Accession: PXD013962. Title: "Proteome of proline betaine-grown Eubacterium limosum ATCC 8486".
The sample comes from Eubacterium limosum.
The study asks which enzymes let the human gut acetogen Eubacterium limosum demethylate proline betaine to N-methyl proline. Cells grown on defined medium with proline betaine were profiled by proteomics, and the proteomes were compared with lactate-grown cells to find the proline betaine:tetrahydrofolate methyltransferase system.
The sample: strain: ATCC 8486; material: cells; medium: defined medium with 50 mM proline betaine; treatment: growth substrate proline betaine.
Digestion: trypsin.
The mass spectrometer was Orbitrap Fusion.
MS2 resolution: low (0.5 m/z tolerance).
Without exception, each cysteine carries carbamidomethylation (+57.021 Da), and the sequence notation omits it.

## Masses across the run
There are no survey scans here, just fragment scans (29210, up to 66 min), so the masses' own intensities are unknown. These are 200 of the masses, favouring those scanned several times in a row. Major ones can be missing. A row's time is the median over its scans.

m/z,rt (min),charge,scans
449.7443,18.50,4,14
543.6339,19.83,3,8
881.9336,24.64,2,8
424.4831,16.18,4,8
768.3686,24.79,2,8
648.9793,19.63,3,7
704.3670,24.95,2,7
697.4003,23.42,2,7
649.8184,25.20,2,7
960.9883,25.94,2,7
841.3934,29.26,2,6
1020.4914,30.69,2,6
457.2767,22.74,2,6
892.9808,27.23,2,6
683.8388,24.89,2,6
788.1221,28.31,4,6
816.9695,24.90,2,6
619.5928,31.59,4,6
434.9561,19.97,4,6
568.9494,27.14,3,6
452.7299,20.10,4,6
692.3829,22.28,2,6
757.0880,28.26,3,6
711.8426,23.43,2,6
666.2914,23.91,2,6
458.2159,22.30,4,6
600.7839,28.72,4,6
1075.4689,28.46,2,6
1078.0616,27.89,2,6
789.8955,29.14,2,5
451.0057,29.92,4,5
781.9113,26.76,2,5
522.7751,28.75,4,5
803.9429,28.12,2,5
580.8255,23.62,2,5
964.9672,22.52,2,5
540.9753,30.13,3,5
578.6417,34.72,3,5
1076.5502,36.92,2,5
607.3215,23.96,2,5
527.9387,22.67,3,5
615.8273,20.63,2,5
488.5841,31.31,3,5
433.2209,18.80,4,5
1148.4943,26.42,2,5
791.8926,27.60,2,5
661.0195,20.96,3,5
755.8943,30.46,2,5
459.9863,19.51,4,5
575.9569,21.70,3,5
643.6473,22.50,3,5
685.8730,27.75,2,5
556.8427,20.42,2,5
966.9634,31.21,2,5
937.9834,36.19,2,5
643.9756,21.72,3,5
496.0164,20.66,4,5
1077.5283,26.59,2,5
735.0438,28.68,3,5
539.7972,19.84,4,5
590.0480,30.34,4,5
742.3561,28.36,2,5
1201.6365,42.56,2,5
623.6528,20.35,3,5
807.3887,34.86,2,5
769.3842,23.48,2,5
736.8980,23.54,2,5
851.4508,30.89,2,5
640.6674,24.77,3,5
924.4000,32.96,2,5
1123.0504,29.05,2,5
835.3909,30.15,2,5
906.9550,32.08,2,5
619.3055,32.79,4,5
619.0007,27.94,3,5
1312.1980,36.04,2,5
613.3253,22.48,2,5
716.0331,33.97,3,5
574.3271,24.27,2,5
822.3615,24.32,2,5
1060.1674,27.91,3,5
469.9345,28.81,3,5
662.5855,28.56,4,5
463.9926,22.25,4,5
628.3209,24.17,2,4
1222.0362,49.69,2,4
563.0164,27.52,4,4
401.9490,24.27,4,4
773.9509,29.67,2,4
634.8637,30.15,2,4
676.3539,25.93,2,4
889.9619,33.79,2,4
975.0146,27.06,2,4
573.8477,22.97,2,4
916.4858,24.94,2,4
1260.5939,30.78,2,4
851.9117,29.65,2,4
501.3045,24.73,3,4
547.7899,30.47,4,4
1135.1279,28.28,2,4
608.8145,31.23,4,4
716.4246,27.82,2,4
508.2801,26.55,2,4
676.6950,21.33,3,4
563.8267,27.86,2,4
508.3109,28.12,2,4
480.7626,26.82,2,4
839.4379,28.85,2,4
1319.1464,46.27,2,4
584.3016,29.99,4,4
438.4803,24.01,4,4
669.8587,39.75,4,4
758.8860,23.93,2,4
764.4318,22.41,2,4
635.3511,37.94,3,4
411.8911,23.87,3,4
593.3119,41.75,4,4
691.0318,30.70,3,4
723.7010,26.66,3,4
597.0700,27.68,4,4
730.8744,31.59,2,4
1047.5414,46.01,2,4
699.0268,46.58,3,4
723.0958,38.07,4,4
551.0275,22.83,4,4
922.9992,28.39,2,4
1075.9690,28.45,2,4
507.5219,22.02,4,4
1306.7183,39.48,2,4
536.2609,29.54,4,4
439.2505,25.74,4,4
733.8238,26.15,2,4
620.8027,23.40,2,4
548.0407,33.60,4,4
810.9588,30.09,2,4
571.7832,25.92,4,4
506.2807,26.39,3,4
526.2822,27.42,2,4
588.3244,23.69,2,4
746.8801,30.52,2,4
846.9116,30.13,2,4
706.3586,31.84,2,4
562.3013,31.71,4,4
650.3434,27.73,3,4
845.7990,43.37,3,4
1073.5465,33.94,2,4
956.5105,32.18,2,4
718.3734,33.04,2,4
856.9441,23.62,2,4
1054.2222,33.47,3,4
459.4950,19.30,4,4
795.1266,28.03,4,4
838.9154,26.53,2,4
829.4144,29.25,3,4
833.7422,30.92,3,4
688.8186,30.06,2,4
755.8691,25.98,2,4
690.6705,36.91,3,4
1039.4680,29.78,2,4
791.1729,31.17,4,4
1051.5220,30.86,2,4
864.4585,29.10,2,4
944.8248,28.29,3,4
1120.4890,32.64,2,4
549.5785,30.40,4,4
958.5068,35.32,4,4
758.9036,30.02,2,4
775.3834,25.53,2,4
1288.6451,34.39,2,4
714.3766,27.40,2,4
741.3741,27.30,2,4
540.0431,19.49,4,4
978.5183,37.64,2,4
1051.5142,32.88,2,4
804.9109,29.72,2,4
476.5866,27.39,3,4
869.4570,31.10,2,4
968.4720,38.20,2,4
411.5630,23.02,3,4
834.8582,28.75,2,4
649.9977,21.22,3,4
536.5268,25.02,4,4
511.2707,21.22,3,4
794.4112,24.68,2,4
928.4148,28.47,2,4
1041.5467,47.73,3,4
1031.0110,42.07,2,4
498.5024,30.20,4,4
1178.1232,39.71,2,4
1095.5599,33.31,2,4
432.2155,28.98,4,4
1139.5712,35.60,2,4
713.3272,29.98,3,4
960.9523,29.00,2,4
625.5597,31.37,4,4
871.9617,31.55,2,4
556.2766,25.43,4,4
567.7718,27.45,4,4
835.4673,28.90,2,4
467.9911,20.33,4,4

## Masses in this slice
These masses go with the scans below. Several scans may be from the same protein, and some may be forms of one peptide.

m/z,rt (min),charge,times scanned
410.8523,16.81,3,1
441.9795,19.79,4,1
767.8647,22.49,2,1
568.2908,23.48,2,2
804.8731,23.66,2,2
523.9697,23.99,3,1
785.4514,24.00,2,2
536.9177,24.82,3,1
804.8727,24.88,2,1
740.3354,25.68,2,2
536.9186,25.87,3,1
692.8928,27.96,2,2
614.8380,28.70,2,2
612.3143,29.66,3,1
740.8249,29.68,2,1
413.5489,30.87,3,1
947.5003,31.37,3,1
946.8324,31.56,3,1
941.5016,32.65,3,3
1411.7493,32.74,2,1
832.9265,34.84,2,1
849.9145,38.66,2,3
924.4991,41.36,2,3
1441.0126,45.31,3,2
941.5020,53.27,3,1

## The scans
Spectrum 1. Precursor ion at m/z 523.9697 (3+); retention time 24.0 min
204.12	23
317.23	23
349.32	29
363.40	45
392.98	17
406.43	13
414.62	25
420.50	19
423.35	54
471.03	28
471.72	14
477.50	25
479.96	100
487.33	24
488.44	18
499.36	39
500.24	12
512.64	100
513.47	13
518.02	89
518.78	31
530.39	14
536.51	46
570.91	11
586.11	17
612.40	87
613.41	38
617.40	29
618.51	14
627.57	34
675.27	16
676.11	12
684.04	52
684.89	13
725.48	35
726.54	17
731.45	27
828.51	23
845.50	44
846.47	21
Explained peaks: y2 +GK at 204.12; y3 +L at 317.23; y5 +NV at 530.39; y6 +S at 617.40; y7 +N at 731.45; y8 +N at 845.50; y8(2+) at 423.35; y9(2+) +I at 479.96; y10(2+) +I at 536.51; y11(2+) +V at 586.11; b5 at 499.36; b6 +I at 612.40; b7 +I at 725.48; b7(2+) at 363.40; b8(2+) +N at 420.50; b9(2+) +N at 477.50; b12(2+) +SNV at 627.57; b13(2+) +L at 684.04; prec-18(3+) at 518.02; b5 iso1 at 500.24; b6 iso1 at 613.41; y6 iso1 at 618.51; b7 iso1 at 726.54; y8 iso1 at 846.47
Putative peptide: GKDVVIINNSNVLGK
Assignment confidence: confident

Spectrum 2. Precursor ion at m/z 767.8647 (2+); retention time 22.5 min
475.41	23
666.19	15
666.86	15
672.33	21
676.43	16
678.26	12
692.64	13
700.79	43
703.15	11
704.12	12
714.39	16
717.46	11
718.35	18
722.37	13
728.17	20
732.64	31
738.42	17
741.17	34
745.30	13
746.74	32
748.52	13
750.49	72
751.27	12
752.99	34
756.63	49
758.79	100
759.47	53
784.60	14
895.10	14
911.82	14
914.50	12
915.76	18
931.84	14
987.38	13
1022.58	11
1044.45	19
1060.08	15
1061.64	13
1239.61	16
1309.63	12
Explained peaks: y4 at 475.41; y6 +LE at 717.46; y9 +NTE at 1061.64; y12(2+) +SEE at 704.12; y9-17 at 1044.45; b6-17 at 672.33; b8-17 at 914.50; prec-18(2+) at 758.79
Putative peptide: QSEENTELETINK
Assignment confidence: fairly confident

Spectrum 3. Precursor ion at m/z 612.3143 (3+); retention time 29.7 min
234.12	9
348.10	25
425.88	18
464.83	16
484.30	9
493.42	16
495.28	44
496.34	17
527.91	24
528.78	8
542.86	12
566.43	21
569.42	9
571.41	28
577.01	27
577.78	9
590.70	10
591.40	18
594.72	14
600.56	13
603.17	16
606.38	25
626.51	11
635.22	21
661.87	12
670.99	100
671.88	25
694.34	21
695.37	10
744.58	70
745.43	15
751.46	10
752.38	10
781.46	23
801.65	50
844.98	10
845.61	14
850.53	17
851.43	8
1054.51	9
Explained peaks: y2 +SK at 234.12; y4 +FN at 495.28; y5 +A at 566.43; y6 +Q at 694.34; y7 +S at 781.46; y8(2+) +F at 464.83; y9(2+) +G at 493.42; y10(2+) +V at 542.86; b7 at 751.46; b8 +V at 850.53; b8(2+) at 425.88; b10 +GF at 1054.51; b10(2+) at 527.91; b11(2+) +S at 571.41; b12(2+) +Q at 635.22; b13(2+) +A at 670.99; b14(2+) +F at 744.58; b15(2+) +N at 801.65; b16(2+) +S at 844.98; y9-18(2+) at 484.30; b12-18(2+) at 626.51; b13-18(2+) at 661.87; y3 or y6(2+) at 348.10; prec-18(3+) at 606.38; y4 iso1 at 496.34; y6 iso1 at 695.37; b8 iso1 at 851.43
Putative peptide: AAVHCVIVGFSQAFNSK
Assignment confidence: confident

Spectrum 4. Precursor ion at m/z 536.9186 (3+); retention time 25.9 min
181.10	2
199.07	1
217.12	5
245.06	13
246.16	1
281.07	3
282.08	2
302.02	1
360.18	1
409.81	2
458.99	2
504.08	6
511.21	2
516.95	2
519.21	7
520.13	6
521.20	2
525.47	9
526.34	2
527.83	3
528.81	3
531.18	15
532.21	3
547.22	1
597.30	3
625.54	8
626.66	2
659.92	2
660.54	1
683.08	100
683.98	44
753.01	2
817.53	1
Explained peaks: y11(2+) at 625.54; y12(2+) +N[Deamidated] at 683.08; b2 +DE at 245.06; a2 at 217.12; prec-18(3+) at 531.18
Putative peptide: DEN[Deamidated]GEFVLNEEGKK
Assignment confidence: leaning

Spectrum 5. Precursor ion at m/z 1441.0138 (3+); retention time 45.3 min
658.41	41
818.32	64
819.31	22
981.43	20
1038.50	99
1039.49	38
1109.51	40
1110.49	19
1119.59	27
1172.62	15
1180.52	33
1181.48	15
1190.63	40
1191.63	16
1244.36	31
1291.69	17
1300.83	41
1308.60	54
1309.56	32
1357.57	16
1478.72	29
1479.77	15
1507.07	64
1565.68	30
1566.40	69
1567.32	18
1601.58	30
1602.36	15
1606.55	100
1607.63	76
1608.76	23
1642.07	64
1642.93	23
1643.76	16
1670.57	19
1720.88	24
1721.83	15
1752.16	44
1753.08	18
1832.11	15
Explained peaks: none made
Putative peptide: unassigned

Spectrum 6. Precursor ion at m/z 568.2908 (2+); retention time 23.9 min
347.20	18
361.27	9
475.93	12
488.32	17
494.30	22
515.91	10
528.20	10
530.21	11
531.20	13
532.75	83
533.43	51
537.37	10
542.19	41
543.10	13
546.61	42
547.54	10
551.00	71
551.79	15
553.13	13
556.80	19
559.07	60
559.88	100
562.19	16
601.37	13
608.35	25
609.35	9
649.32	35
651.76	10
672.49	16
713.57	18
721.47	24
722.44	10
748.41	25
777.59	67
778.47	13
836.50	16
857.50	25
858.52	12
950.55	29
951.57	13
Explained peaks: y3 +TVK at 347.20; y4 +F at 494.30; y5 +N at 608.35; y6 +L at 721.47; y6(2+) at 361.27; y7 +D at 836.50; y8 +N at 950.55; y8(2+) at 475.93; y9(2+) +N at 532.75; b5 at 528.20; prec-18(2+) at 559.07; y5 iso1 at 609.35; y6 iso1 at 722.44; y8 iso1 at 951.57
Putative peptide: ANNDLNFTVK
Assignment confidence: confident

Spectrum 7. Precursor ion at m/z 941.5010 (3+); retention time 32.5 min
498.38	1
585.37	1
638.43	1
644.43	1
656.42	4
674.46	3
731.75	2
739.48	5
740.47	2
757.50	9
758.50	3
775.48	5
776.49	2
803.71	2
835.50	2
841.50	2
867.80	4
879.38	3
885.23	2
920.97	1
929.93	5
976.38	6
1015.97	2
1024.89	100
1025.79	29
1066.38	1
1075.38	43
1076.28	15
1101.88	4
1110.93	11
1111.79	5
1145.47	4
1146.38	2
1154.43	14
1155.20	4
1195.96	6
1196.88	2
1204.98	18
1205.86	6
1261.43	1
Explained peaks: y18(2+) at 867.80; y20(2+) +GC at 976.38; y21(2+) +P at 1024.89; y22(2+) +T at 1075.38; y23(2+) +A at 1110.93; y24(2+) +S at 1154.43; y25(2+) +T at 1204.98; b7 at 674.46; b8 +T at 775.48; b7-18 at 656.42; b8-18 at 757.50; b8 iso1 at 776.49
Putative peptide: VAMITSATPGCGGGTGPITTALLAQHVIK
Assignment confidence: fairly confident

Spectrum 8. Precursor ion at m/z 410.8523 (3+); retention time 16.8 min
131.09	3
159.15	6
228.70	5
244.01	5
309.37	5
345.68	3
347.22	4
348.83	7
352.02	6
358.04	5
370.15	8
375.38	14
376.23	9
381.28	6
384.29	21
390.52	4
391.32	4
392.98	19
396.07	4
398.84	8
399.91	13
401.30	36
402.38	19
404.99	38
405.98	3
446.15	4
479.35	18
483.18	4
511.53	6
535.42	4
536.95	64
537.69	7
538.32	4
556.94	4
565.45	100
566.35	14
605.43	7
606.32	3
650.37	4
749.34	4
Explained peaks: y4 at 535.42; y5 +D at 650.37; y6 +V at 749.34; y8(2+) +AH at 479.35; y9(2+) +D at 536.95; y10(2+) +G at 565.45; b2 +TG at 159.15; b7(2+) at 348.83; a2 at 131.09; y6(2+) or y3 at 375.38; prec-18(3+) at 404.99
Putative peptide: TGDAHVDCLDK
Assignment confidence: confident

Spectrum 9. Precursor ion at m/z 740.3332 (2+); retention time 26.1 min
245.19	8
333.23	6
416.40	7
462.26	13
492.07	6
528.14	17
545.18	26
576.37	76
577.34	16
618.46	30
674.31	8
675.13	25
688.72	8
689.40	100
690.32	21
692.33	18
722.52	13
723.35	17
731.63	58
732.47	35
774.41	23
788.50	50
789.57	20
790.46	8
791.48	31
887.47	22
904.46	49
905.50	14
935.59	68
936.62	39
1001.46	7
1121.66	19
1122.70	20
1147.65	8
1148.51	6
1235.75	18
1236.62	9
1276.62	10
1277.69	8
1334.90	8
Explained peaks: y3 +EGK at 333.23; y4 +E at 462.26; y5 +N at 576.37; y6 +L at 689.40; y7 +V at 788.50; y8 +F at 935.59; y10 +GE at 1121.66; y11 +N at 1235.75; y11(2+) at 618.46; b2 +DE at 245.19; b4 +NG at 416.40; b5 +E at 545.18; b6 +F at 692.33; b7 +V at 791.48; b8 +L at 904.46; b10 +NE at 1147.65; b11 +E at 1276.62; b5-17 at 528.14; b6-18 at 674.31; b7-17 at 774.41; b8-17 at 887.47; b9-17 at 1001.46; prec-18(2+) at 731.63; y5 iso1 at 577.34; y6 iso1 at 690.32; y7 iso1 at 789.57; b8 iso1 at 905.50; y8 iso1 at 936.62; b10 iso1 at 1148.51; y11 iso1 at 1236.62; b11 iso1 at 1277.69
Putative peptide: DENGEFVLNEEGK
Assignment confidence: confident

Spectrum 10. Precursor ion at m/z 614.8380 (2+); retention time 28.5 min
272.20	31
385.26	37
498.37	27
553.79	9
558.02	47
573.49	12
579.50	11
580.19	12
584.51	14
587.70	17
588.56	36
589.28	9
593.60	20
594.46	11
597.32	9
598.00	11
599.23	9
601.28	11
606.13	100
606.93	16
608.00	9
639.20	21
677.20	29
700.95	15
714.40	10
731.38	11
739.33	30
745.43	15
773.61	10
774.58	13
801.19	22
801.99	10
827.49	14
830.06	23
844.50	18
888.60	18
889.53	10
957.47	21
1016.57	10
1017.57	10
Explained peaks: y2 +PR at 272.20; y3 +I at 385.26; y4 +I at 498.37; y6 +YI at 774.58; y7 +N at 888.60; y8 +E at 1017.57; y9(2+) +P at 558.02; b6 at 731.38; b7 +I at 844.50; b8 +I at 957.47; b5-17 at 601.28; b6-17 at 714.40; b7-17 at 827.49; prec-18(2+) at 606.13; y7 iso1 at 889.53
Putative peptide: NPENYIIIPR
Assignment confidence: confident

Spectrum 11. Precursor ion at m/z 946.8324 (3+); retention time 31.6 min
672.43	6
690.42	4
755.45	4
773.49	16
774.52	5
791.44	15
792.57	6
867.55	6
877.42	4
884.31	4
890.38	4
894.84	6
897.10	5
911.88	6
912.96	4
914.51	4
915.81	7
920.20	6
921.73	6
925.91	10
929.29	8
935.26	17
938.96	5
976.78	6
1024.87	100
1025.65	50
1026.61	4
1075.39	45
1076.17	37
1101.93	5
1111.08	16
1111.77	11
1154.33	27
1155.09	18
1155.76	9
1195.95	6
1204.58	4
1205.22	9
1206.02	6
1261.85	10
Relative to scan 7, this peptide measures about 15.99 Da heavier. Shared peaks include scan 7's y18(2+), y21(2+), y22(2+), y23(2+), y24(2+) and y25(2+). Moved by the same mass: that scan's b7 to 690.42, b8 to 791.44.
Explained peaks: y8 at 921.73; y18(2+) at 867.55; y21(2+) +PGC at 1024.87; y22(2+) +T at 1075.39; y23(2+) +A at 1111.08; y24(2+) +S at 1154.33; y25(2+) +T at 1204.58; b7 at 690.42; b8 +T at 791.44; b7-18 at 672.43; b8 iso1 at 792.57
Putative peptide: VAM[Oxidation]ITSATPGCGGGTGPITTALLAQHVIK
Assignment confidence: fairly confident

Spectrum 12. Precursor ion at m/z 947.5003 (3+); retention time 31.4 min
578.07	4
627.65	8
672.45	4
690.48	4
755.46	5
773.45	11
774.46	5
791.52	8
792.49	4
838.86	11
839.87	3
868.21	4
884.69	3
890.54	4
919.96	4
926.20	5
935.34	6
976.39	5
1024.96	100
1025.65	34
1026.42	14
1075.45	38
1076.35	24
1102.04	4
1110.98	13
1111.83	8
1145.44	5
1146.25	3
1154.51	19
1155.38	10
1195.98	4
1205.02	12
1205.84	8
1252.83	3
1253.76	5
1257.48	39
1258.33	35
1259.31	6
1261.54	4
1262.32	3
Explained peaks: y18(2+) at 868.21; y21(2+) +PGC at 1024.96; y22(2+) +T at 1075.45; y23(2+) +A at 1110.98; y24(2+) +S at 1154.51; y25(2+) +T at 1205.02; b7 at 690.48; b8-18 or y15-18(2+) at 773.45; b8 or y7-18 at 791.52
Putative peptide: VAM[Oxidation]ITSATPGCGGGTGPITTALLAQ[Deamidated]HVIK picked at isotope +1
Assignment confidence: tentative
Other candidates: VAM[Oxidation]ITSATPGCGGGTGPITTALLAQHVIK picked at isotope +2 [doubtful]

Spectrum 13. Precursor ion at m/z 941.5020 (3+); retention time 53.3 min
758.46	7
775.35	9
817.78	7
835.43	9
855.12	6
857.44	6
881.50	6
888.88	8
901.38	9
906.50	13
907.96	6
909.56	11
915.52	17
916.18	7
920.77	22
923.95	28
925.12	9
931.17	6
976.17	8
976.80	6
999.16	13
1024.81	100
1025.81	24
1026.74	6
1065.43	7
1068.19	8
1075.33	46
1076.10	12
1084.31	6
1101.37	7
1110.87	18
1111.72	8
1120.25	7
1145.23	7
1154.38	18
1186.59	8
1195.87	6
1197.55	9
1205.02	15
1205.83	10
Same precursor as scan 7, but 21 min later. Shared peaks include scan 7's b8, y20(2+), y21(2+), y22(2+), y23(2+), y24(2+) and y25(2+).
Explained peaks: y20(2+) at 976.17; y21(2+) +P at 1024.81; y22(2+) +T at 1075.33; y23(2+) +A at 1110.87; y24(2+) +S at 1154.38; y25(2+) +T at 1205.02; b8 at 775.35; b20(2+) at 916.18; b22-18(2+) at 999.16
Putative peptide: VAMITSATPGCGGGTGPITTALLAQHVIK
Assignment confidence: tentative

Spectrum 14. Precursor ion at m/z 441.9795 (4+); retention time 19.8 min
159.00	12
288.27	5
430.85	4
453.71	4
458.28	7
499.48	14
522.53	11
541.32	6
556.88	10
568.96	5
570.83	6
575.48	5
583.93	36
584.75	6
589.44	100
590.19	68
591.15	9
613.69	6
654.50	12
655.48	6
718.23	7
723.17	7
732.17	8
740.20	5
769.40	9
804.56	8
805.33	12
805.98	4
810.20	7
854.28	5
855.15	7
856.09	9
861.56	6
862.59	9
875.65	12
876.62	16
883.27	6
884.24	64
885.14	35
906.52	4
Explained peaks: none made
Putative peptide: not identified

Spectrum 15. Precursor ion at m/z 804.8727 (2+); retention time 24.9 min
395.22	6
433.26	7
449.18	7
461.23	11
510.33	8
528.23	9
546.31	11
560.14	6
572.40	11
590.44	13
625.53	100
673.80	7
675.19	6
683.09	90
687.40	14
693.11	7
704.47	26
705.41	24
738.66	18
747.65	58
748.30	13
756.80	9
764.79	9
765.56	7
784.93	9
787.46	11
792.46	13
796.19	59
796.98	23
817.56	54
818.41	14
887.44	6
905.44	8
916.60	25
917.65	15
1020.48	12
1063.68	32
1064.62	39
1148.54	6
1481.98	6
Explained peaks: y4 at 461.23; y5 +E at 590.44; y6 +N at 704.47; y7 +L at 817.56; y8 +V at 916.60; y9 +F at 1063.68; y11(2+) +GE at 625.53; y12(2+) +N[Deamidated] at 683.09; y13(2+) +E at 747.65; b5 at 546.31; b7 +FV at 792.46; b8 +L at 905.44; b10 +NE at 1148.54; y5-18 at 572.40; y6-17 at 687.40; y13-18(2+) at 738.66; b5-18 at 528.23; b6-18 at 675.19; b8-18 at 887.44; prec-18(2+) at 796.19; y7 iso1 at 818.41; y8 iso1 at 917.65
Putative peptide: DEN[Deamidated]GEFVLNEEGKK
Assignment confidence: confident

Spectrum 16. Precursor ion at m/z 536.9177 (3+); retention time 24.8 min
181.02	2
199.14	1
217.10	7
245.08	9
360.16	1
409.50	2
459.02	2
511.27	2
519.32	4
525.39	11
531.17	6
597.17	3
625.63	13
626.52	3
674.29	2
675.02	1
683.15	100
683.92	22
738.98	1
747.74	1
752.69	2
Explained peaks: y7(2+) at 409.50; y10(2+) +EFV at 597.17; y11(2+) +G at 625.63; y12(2+) +N[Deamidated] at 683.15; b2 +DE at 245.08; b3 +N[Deamidated] at 360.16; a2 at 217.10; prec-18(3+) at 531.17
Putative peptide: DEN[Deamidated]GEFVLNEEGKK
Assignment confidence: leaning
Other candidates: DENGEFVLN[Deamidated]EEGKK [doubtful]

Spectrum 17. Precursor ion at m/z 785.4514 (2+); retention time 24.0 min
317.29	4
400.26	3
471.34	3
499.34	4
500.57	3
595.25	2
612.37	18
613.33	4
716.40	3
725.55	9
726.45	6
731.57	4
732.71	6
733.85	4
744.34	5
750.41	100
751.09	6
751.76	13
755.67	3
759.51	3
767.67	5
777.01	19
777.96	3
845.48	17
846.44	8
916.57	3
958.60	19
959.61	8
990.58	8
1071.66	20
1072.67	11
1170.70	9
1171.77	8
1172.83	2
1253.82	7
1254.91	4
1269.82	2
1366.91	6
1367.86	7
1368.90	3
Same neutral mass as scan 1, at another charge and at about the same time. Recurring here: scan 1's b5, b6, b7, y3, y7 and y8.
Explained peaks: y3 +LGK at 317.29; y7 at 731.57; y8 +N at 845.48; y9 +I at 958.60; y10 +I at 1071.66; y11 +V at 1170.70; y12 +V at 1269.82; b4 at 400.26; b5 +V at 499.34; b6 +I at 612.37; b7 +I at 725.55; b12 at 1253.82; y13-17 at 1367.86; a5 at 471.34; b6 iso1 at 613.33; y8 iso1 at 846.44; y9 iso1 at 959.61; y10 iso1 at 1072.67; y11 iso1 at 1171.77; b12 iso1 at 1254.91; y13-17 iso1 at 1368.90
Putative peptide: GKDVVIINNSNVLGK
Assignment confidence: confident

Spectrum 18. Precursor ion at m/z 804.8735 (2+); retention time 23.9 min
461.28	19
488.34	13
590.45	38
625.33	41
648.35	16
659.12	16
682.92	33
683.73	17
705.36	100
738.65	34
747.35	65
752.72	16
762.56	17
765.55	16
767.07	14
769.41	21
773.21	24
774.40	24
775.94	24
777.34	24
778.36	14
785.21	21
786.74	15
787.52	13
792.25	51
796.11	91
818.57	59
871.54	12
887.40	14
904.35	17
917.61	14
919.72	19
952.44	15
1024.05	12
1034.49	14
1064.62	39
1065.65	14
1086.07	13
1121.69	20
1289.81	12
Same precursor as scan 15. A modification may sit on another residue here, which would move the fragments between the two sites. Recurring here: that scan's y4, y5, y12(2+) and y13(2+).
Explained peaks: y4 at 461.28; y5 +E at 590.45; y6 +N[Deamidated] at 705.36; y7 +L at 818.57; y8 +V at 917.61; y9 +F at 1064.62; y12(2+) +NGE at 682.92; y13(2+) +E at 747.35; b8 at 904.35; b7-18 at 773.21; b8-17 at 887.40; prec-18(2+) at 796.11; y9 iso1 at 1065.65
Putative peptide: DENGEFVLN[Deamidated]EEGKK
Assignment confidence: confident

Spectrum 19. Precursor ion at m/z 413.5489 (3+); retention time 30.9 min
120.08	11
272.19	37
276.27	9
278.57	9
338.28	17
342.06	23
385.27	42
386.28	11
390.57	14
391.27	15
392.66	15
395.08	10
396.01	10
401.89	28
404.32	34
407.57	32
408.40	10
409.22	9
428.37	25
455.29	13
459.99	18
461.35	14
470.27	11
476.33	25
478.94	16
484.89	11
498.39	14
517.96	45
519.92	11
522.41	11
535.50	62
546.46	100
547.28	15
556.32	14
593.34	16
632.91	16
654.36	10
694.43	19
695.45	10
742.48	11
Explained peaks: y2 +YR at 338.28; y4 +FA at 556.32; y6(2+) +ID at 392.66; y7(2+) +H at 461.35; y8(2+) +I at 517.96; y9(2+) +G at 546.46; b4 at 455.29; y3-18 at 391.27; prec-18(3+) at 407.57; F immonium at 120.08
Putative peptide: FGIHIDFAYR
Assignment confidence: confident

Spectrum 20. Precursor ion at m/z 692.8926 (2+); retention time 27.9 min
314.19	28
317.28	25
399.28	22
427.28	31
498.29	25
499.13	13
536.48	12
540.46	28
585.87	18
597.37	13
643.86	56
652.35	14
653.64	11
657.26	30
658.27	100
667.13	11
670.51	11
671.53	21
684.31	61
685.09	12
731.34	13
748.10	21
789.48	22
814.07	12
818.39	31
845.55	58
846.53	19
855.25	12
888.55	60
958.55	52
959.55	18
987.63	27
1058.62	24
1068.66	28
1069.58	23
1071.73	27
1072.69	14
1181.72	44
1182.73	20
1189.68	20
Relative to scan 1, this peptide measures about 185.12 Da lighter. Shared peaks include that scan's y3, y7, y8, y10(2+) and y11(2+). Shifted by that mass: scan 1's b5 to 314.19 (b3 here), b6 to 427.28 (b4 here), b7 to 540.46 (b5 here).
Explained peaks: y3 +LGK at 317.28; y7 at 731.34; y8 +N at 845.55; y9 +I at 958.55; y10 +I at 1071.73; y10(2+) at 536.48; y11(2+) +V at 585.87; b3 +DVV at 314.19; b4 +I at 427.28; b5 +I at 540.46; b10 at 1068.66; b11 +L at 1181.72; a4 or y4-17 at 399.28; prec-18(2+) at 684.31; y8 iso1 at 846.53; y9 iso1 at 959.55; b10 iso1 at 1069.58; y10 iso1 at 1072.69; b11 iso1 at 1182.73
Putative peptide: DVVIINNSNVLGK
Assignment confidence: confident

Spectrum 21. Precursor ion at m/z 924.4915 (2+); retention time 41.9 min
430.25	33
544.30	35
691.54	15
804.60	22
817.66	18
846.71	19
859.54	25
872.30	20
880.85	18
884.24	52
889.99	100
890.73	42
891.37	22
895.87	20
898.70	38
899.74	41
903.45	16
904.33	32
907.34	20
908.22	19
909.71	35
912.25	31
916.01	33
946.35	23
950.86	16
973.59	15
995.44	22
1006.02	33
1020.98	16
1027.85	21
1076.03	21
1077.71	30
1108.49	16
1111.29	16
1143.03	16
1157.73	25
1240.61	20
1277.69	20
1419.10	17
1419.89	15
Explained peaks: y4 at 430.25; y5 +N at 544.30; y6 +F at 691.54; y7 +I at 804.60; y8 +V at 903.45; y10 +SS at 1077.71; y12 +SI at 1277.69; b11 at 1157.73; y9-17 at 973.59
Putative peptide: DTIIQSISSVIFNPEGK
Assignment confidence: fairly confident

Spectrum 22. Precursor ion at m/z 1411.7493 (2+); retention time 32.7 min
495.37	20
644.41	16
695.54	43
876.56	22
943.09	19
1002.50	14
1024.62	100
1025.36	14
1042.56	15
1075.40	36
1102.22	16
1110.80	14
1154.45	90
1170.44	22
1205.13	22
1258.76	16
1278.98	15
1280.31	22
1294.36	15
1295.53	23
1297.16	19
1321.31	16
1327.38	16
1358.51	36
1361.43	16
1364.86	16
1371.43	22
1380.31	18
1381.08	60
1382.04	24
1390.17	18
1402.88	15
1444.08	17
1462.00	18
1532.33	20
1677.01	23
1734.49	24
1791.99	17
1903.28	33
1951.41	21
The same neutral mass as scan 7, in a different charge state and at about the same time. The peaks in common include scan 7's y21(2+), y22(2+), y23(2+) and y24(2+).
Explained peaks: y6 at 695.54; y14 at 1462.00; y17 +GGT at 1677.01; y21(2+) at 1024.62; y22(2+) +T at 1075.40; y23(2+) +A at 1110.80; y24(2+) +S at 1154.45; y14-18 at 1444.08; prec-18(2+) at 1402.88
Putative peptide: VAMITSATPGCGGGTGPITTALLAQHVIK
Assignment confidence: fairly confident

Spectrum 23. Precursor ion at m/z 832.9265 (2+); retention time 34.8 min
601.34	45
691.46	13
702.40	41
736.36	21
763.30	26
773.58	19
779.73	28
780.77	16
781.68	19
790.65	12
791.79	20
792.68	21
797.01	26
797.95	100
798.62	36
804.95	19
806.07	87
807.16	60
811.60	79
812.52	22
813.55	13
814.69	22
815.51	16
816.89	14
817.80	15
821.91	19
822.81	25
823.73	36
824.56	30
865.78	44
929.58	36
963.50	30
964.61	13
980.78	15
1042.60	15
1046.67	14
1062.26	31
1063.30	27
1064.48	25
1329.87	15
Explained peaks: y5 at 601.34; y6 +T at 702.40; y9 +VGA at 929.58; y10 +L at 1042.60; b5 at 736.36; b8 +VGA at 963.50; prec-18(2+) at 823.73; b8 iso1 at 964.61
Putative peptide: YCLWLVGATPSEIR
Assignment confidence: fairly confident

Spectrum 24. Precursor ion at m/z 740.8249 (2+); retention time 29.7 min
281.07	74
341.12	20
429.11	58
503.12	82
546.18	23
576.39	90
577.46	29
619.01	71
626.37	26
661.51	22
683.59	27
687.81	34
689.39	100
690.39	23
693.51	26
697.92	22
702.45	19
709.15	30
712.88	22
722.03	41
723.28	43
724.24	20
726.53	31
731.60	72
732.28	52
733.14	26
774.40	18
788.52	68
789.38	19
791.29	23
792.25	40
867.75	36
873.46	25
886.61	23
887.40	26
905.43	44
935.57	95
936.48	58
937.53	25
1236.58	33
Against scan 9, this peptide measures about 0.98 Da heavier. Recurring here: scan 9's y5, y6, y7 and y8.
Explained peaks: y5 at 576.39; y6 +L at 689.39; y7 +V at 788.52; y8 +F at 935.57; y11 +N[Deamidated]GE at 1236.58; y11(2+) at 619.01; y12(2+) +E at 683.59; b5 at 546.18; b6 +F at 693.51; b7 +V at 792.25; b8 +L at 905.43; b7-18 at 774.40; b8-18 at 887.40; prec-18(2+) at 731.60; y5 iso1 at 577.46; y6 iso1 at 690.39; y7 iso1 at 789.38; y8 iso1 at 936.48
Putative peptide: DEN[Deamidated]GEFVLNEEGK
Assignment confidence: fairly confident

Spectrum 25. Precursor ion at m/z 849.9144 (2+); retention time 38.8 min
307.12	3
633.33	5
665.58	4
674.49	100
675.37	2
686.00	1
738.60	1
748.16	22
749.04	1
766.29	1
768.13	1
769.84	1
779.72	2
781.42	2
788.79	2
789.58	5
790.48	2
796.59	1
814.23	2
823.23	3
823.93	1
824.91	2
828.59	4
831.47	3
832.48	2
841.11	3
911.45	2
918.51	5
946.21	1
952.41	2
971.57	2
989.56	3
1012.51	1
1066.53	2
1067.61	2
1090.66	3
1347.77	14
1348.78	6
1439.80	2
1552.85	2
Explained peaks: y5 at 633.33; y7 +GV at 789.58; y8 +E at 918.51; y9 +A at 989.56; y10 +T at 1090.66; y12 +PC at 1347.77; y12(2+) at 674.49; y13(2+) +F at 748.16; b7 at 781.42; b10 +EGV at 1066.53; b13 +MEL at 1439.80; b14 +L at 1552.85; y9-18 at 971.57; y12-18(2+) at 665.58; prec-18(2+) at 841.11; y7 iso1 at 790.48; y12 iso1 at 1348.78
Putative peptide: GFFPCTAEGVMELLK
Assignment confidence: confident

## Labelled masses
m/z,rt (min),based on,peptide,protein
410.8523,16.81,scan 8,TGDAHVDCLDK,folD
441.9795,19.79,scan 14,unlabelled,-
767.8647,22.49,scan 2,QSEENTELETINK,Uncharacterized protein (A0AAC9QUA6)
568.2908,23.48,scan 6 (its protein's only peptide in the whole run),ANNDLNFTVK,ABC transporter ATP-binding protein (A0AAC9QRN3) (rests on one peptide)
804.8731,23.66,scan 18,DENGEFVLN[Deamidated]EEGKK,folD
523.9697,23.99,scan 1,GKDVVIINNSNVLGK,folD
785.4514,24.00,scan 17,GKDVVIINNSNVLGK,folD
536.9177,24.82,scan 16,DEN[Deamidated]GEFVLNEEGKK (uncertain),"folD, if the peptide is right"
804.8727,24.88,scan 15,DEN[Deamidated]GEFVLNEEGKK,folD
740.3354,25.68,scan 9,DENGEFVLNEEGK,folD
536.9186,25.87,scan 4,DEN[Deamidated]GEFVLNEEGKK (uncertain),"folD, if the peptide is right"
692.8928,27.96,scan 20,DVVIINNSNVLGK,folD
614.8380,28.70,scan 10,NPENYIIIPR,site-specific DNA-methyltransferase (adenine-specific) (A0AAC9W2E1)
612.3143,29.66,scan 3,AAVHCVIVGFSQAFNSK,site-specific DNA-methyltransferase (adenine-specific) (A0AAC9W2E1)
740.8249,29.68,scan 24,DEN[Deamidated]GEFVLNEEGK,folD
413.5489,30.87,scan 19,FGIHIDFAYR,site-specific DNA-methyltransferase (adenine-specific) (A0AAC9W2E1)
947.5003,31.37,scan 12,VAM[Oxidation]ITSATPGCGGGTGPITTALLAQ[Deamidated]HVIK picked at isotope +1 (uncertain),folD
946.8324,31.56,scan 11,VAM[Oxidation]ITSATPGCGGGTGPITTALLAQHVIK,folD
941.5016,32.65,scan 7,VAMITSATPGCGGGTGPITTALLAQHVIK,folD
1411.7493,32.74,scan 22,VAMITSATPGCGGGTGPITTALLAQHVIK,folD
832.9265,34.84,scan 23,YCLWLVGATPSEIR,site-specific DNA-methyltransferase (adenine-specific) (A0AAC9W2E1)
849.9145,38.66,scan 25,GFFPCTAEGVMELLK,folD
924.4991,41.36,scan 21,DTIIQSISSVIFNPEGK,Uncharacterized protein (A0AAC9QUA6)
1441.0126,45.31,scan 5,unlabelled,-
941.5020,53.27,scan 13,VAMITSATPGCGGGTGPITTALLAQHVIK (uncertain),"folD, if the peptide is right"

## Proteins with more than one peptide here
- Scans 1, 7, 8, 9, 11, 12, 15, 17, 18, 20, 22, 24 and 25: 7 peptides of Bifunctional protein FolD (folD, A0AAC9QSF5). These scans cover residues 137-151, 159-173, 237-250 and 253-292 of its 300 residues. Scans 4, 13 and 16 may belong here too.
- Scans 2 and 21: 2 peptides of Uncharacterized protein (B2M23_09875, A0AAC9QUA6). These scans cover residues 173-189 and 262-274 of its 284 residues.
- Scans 3, 10, 19 and 23: 4 peptides of site-specific DNA-methyltransferase (adenine-specific) (B2M23_04420, A0AAC9W2E1). These scans cover residues 583-592, 604-620, 711-724 and 762-771 of its 929 residues.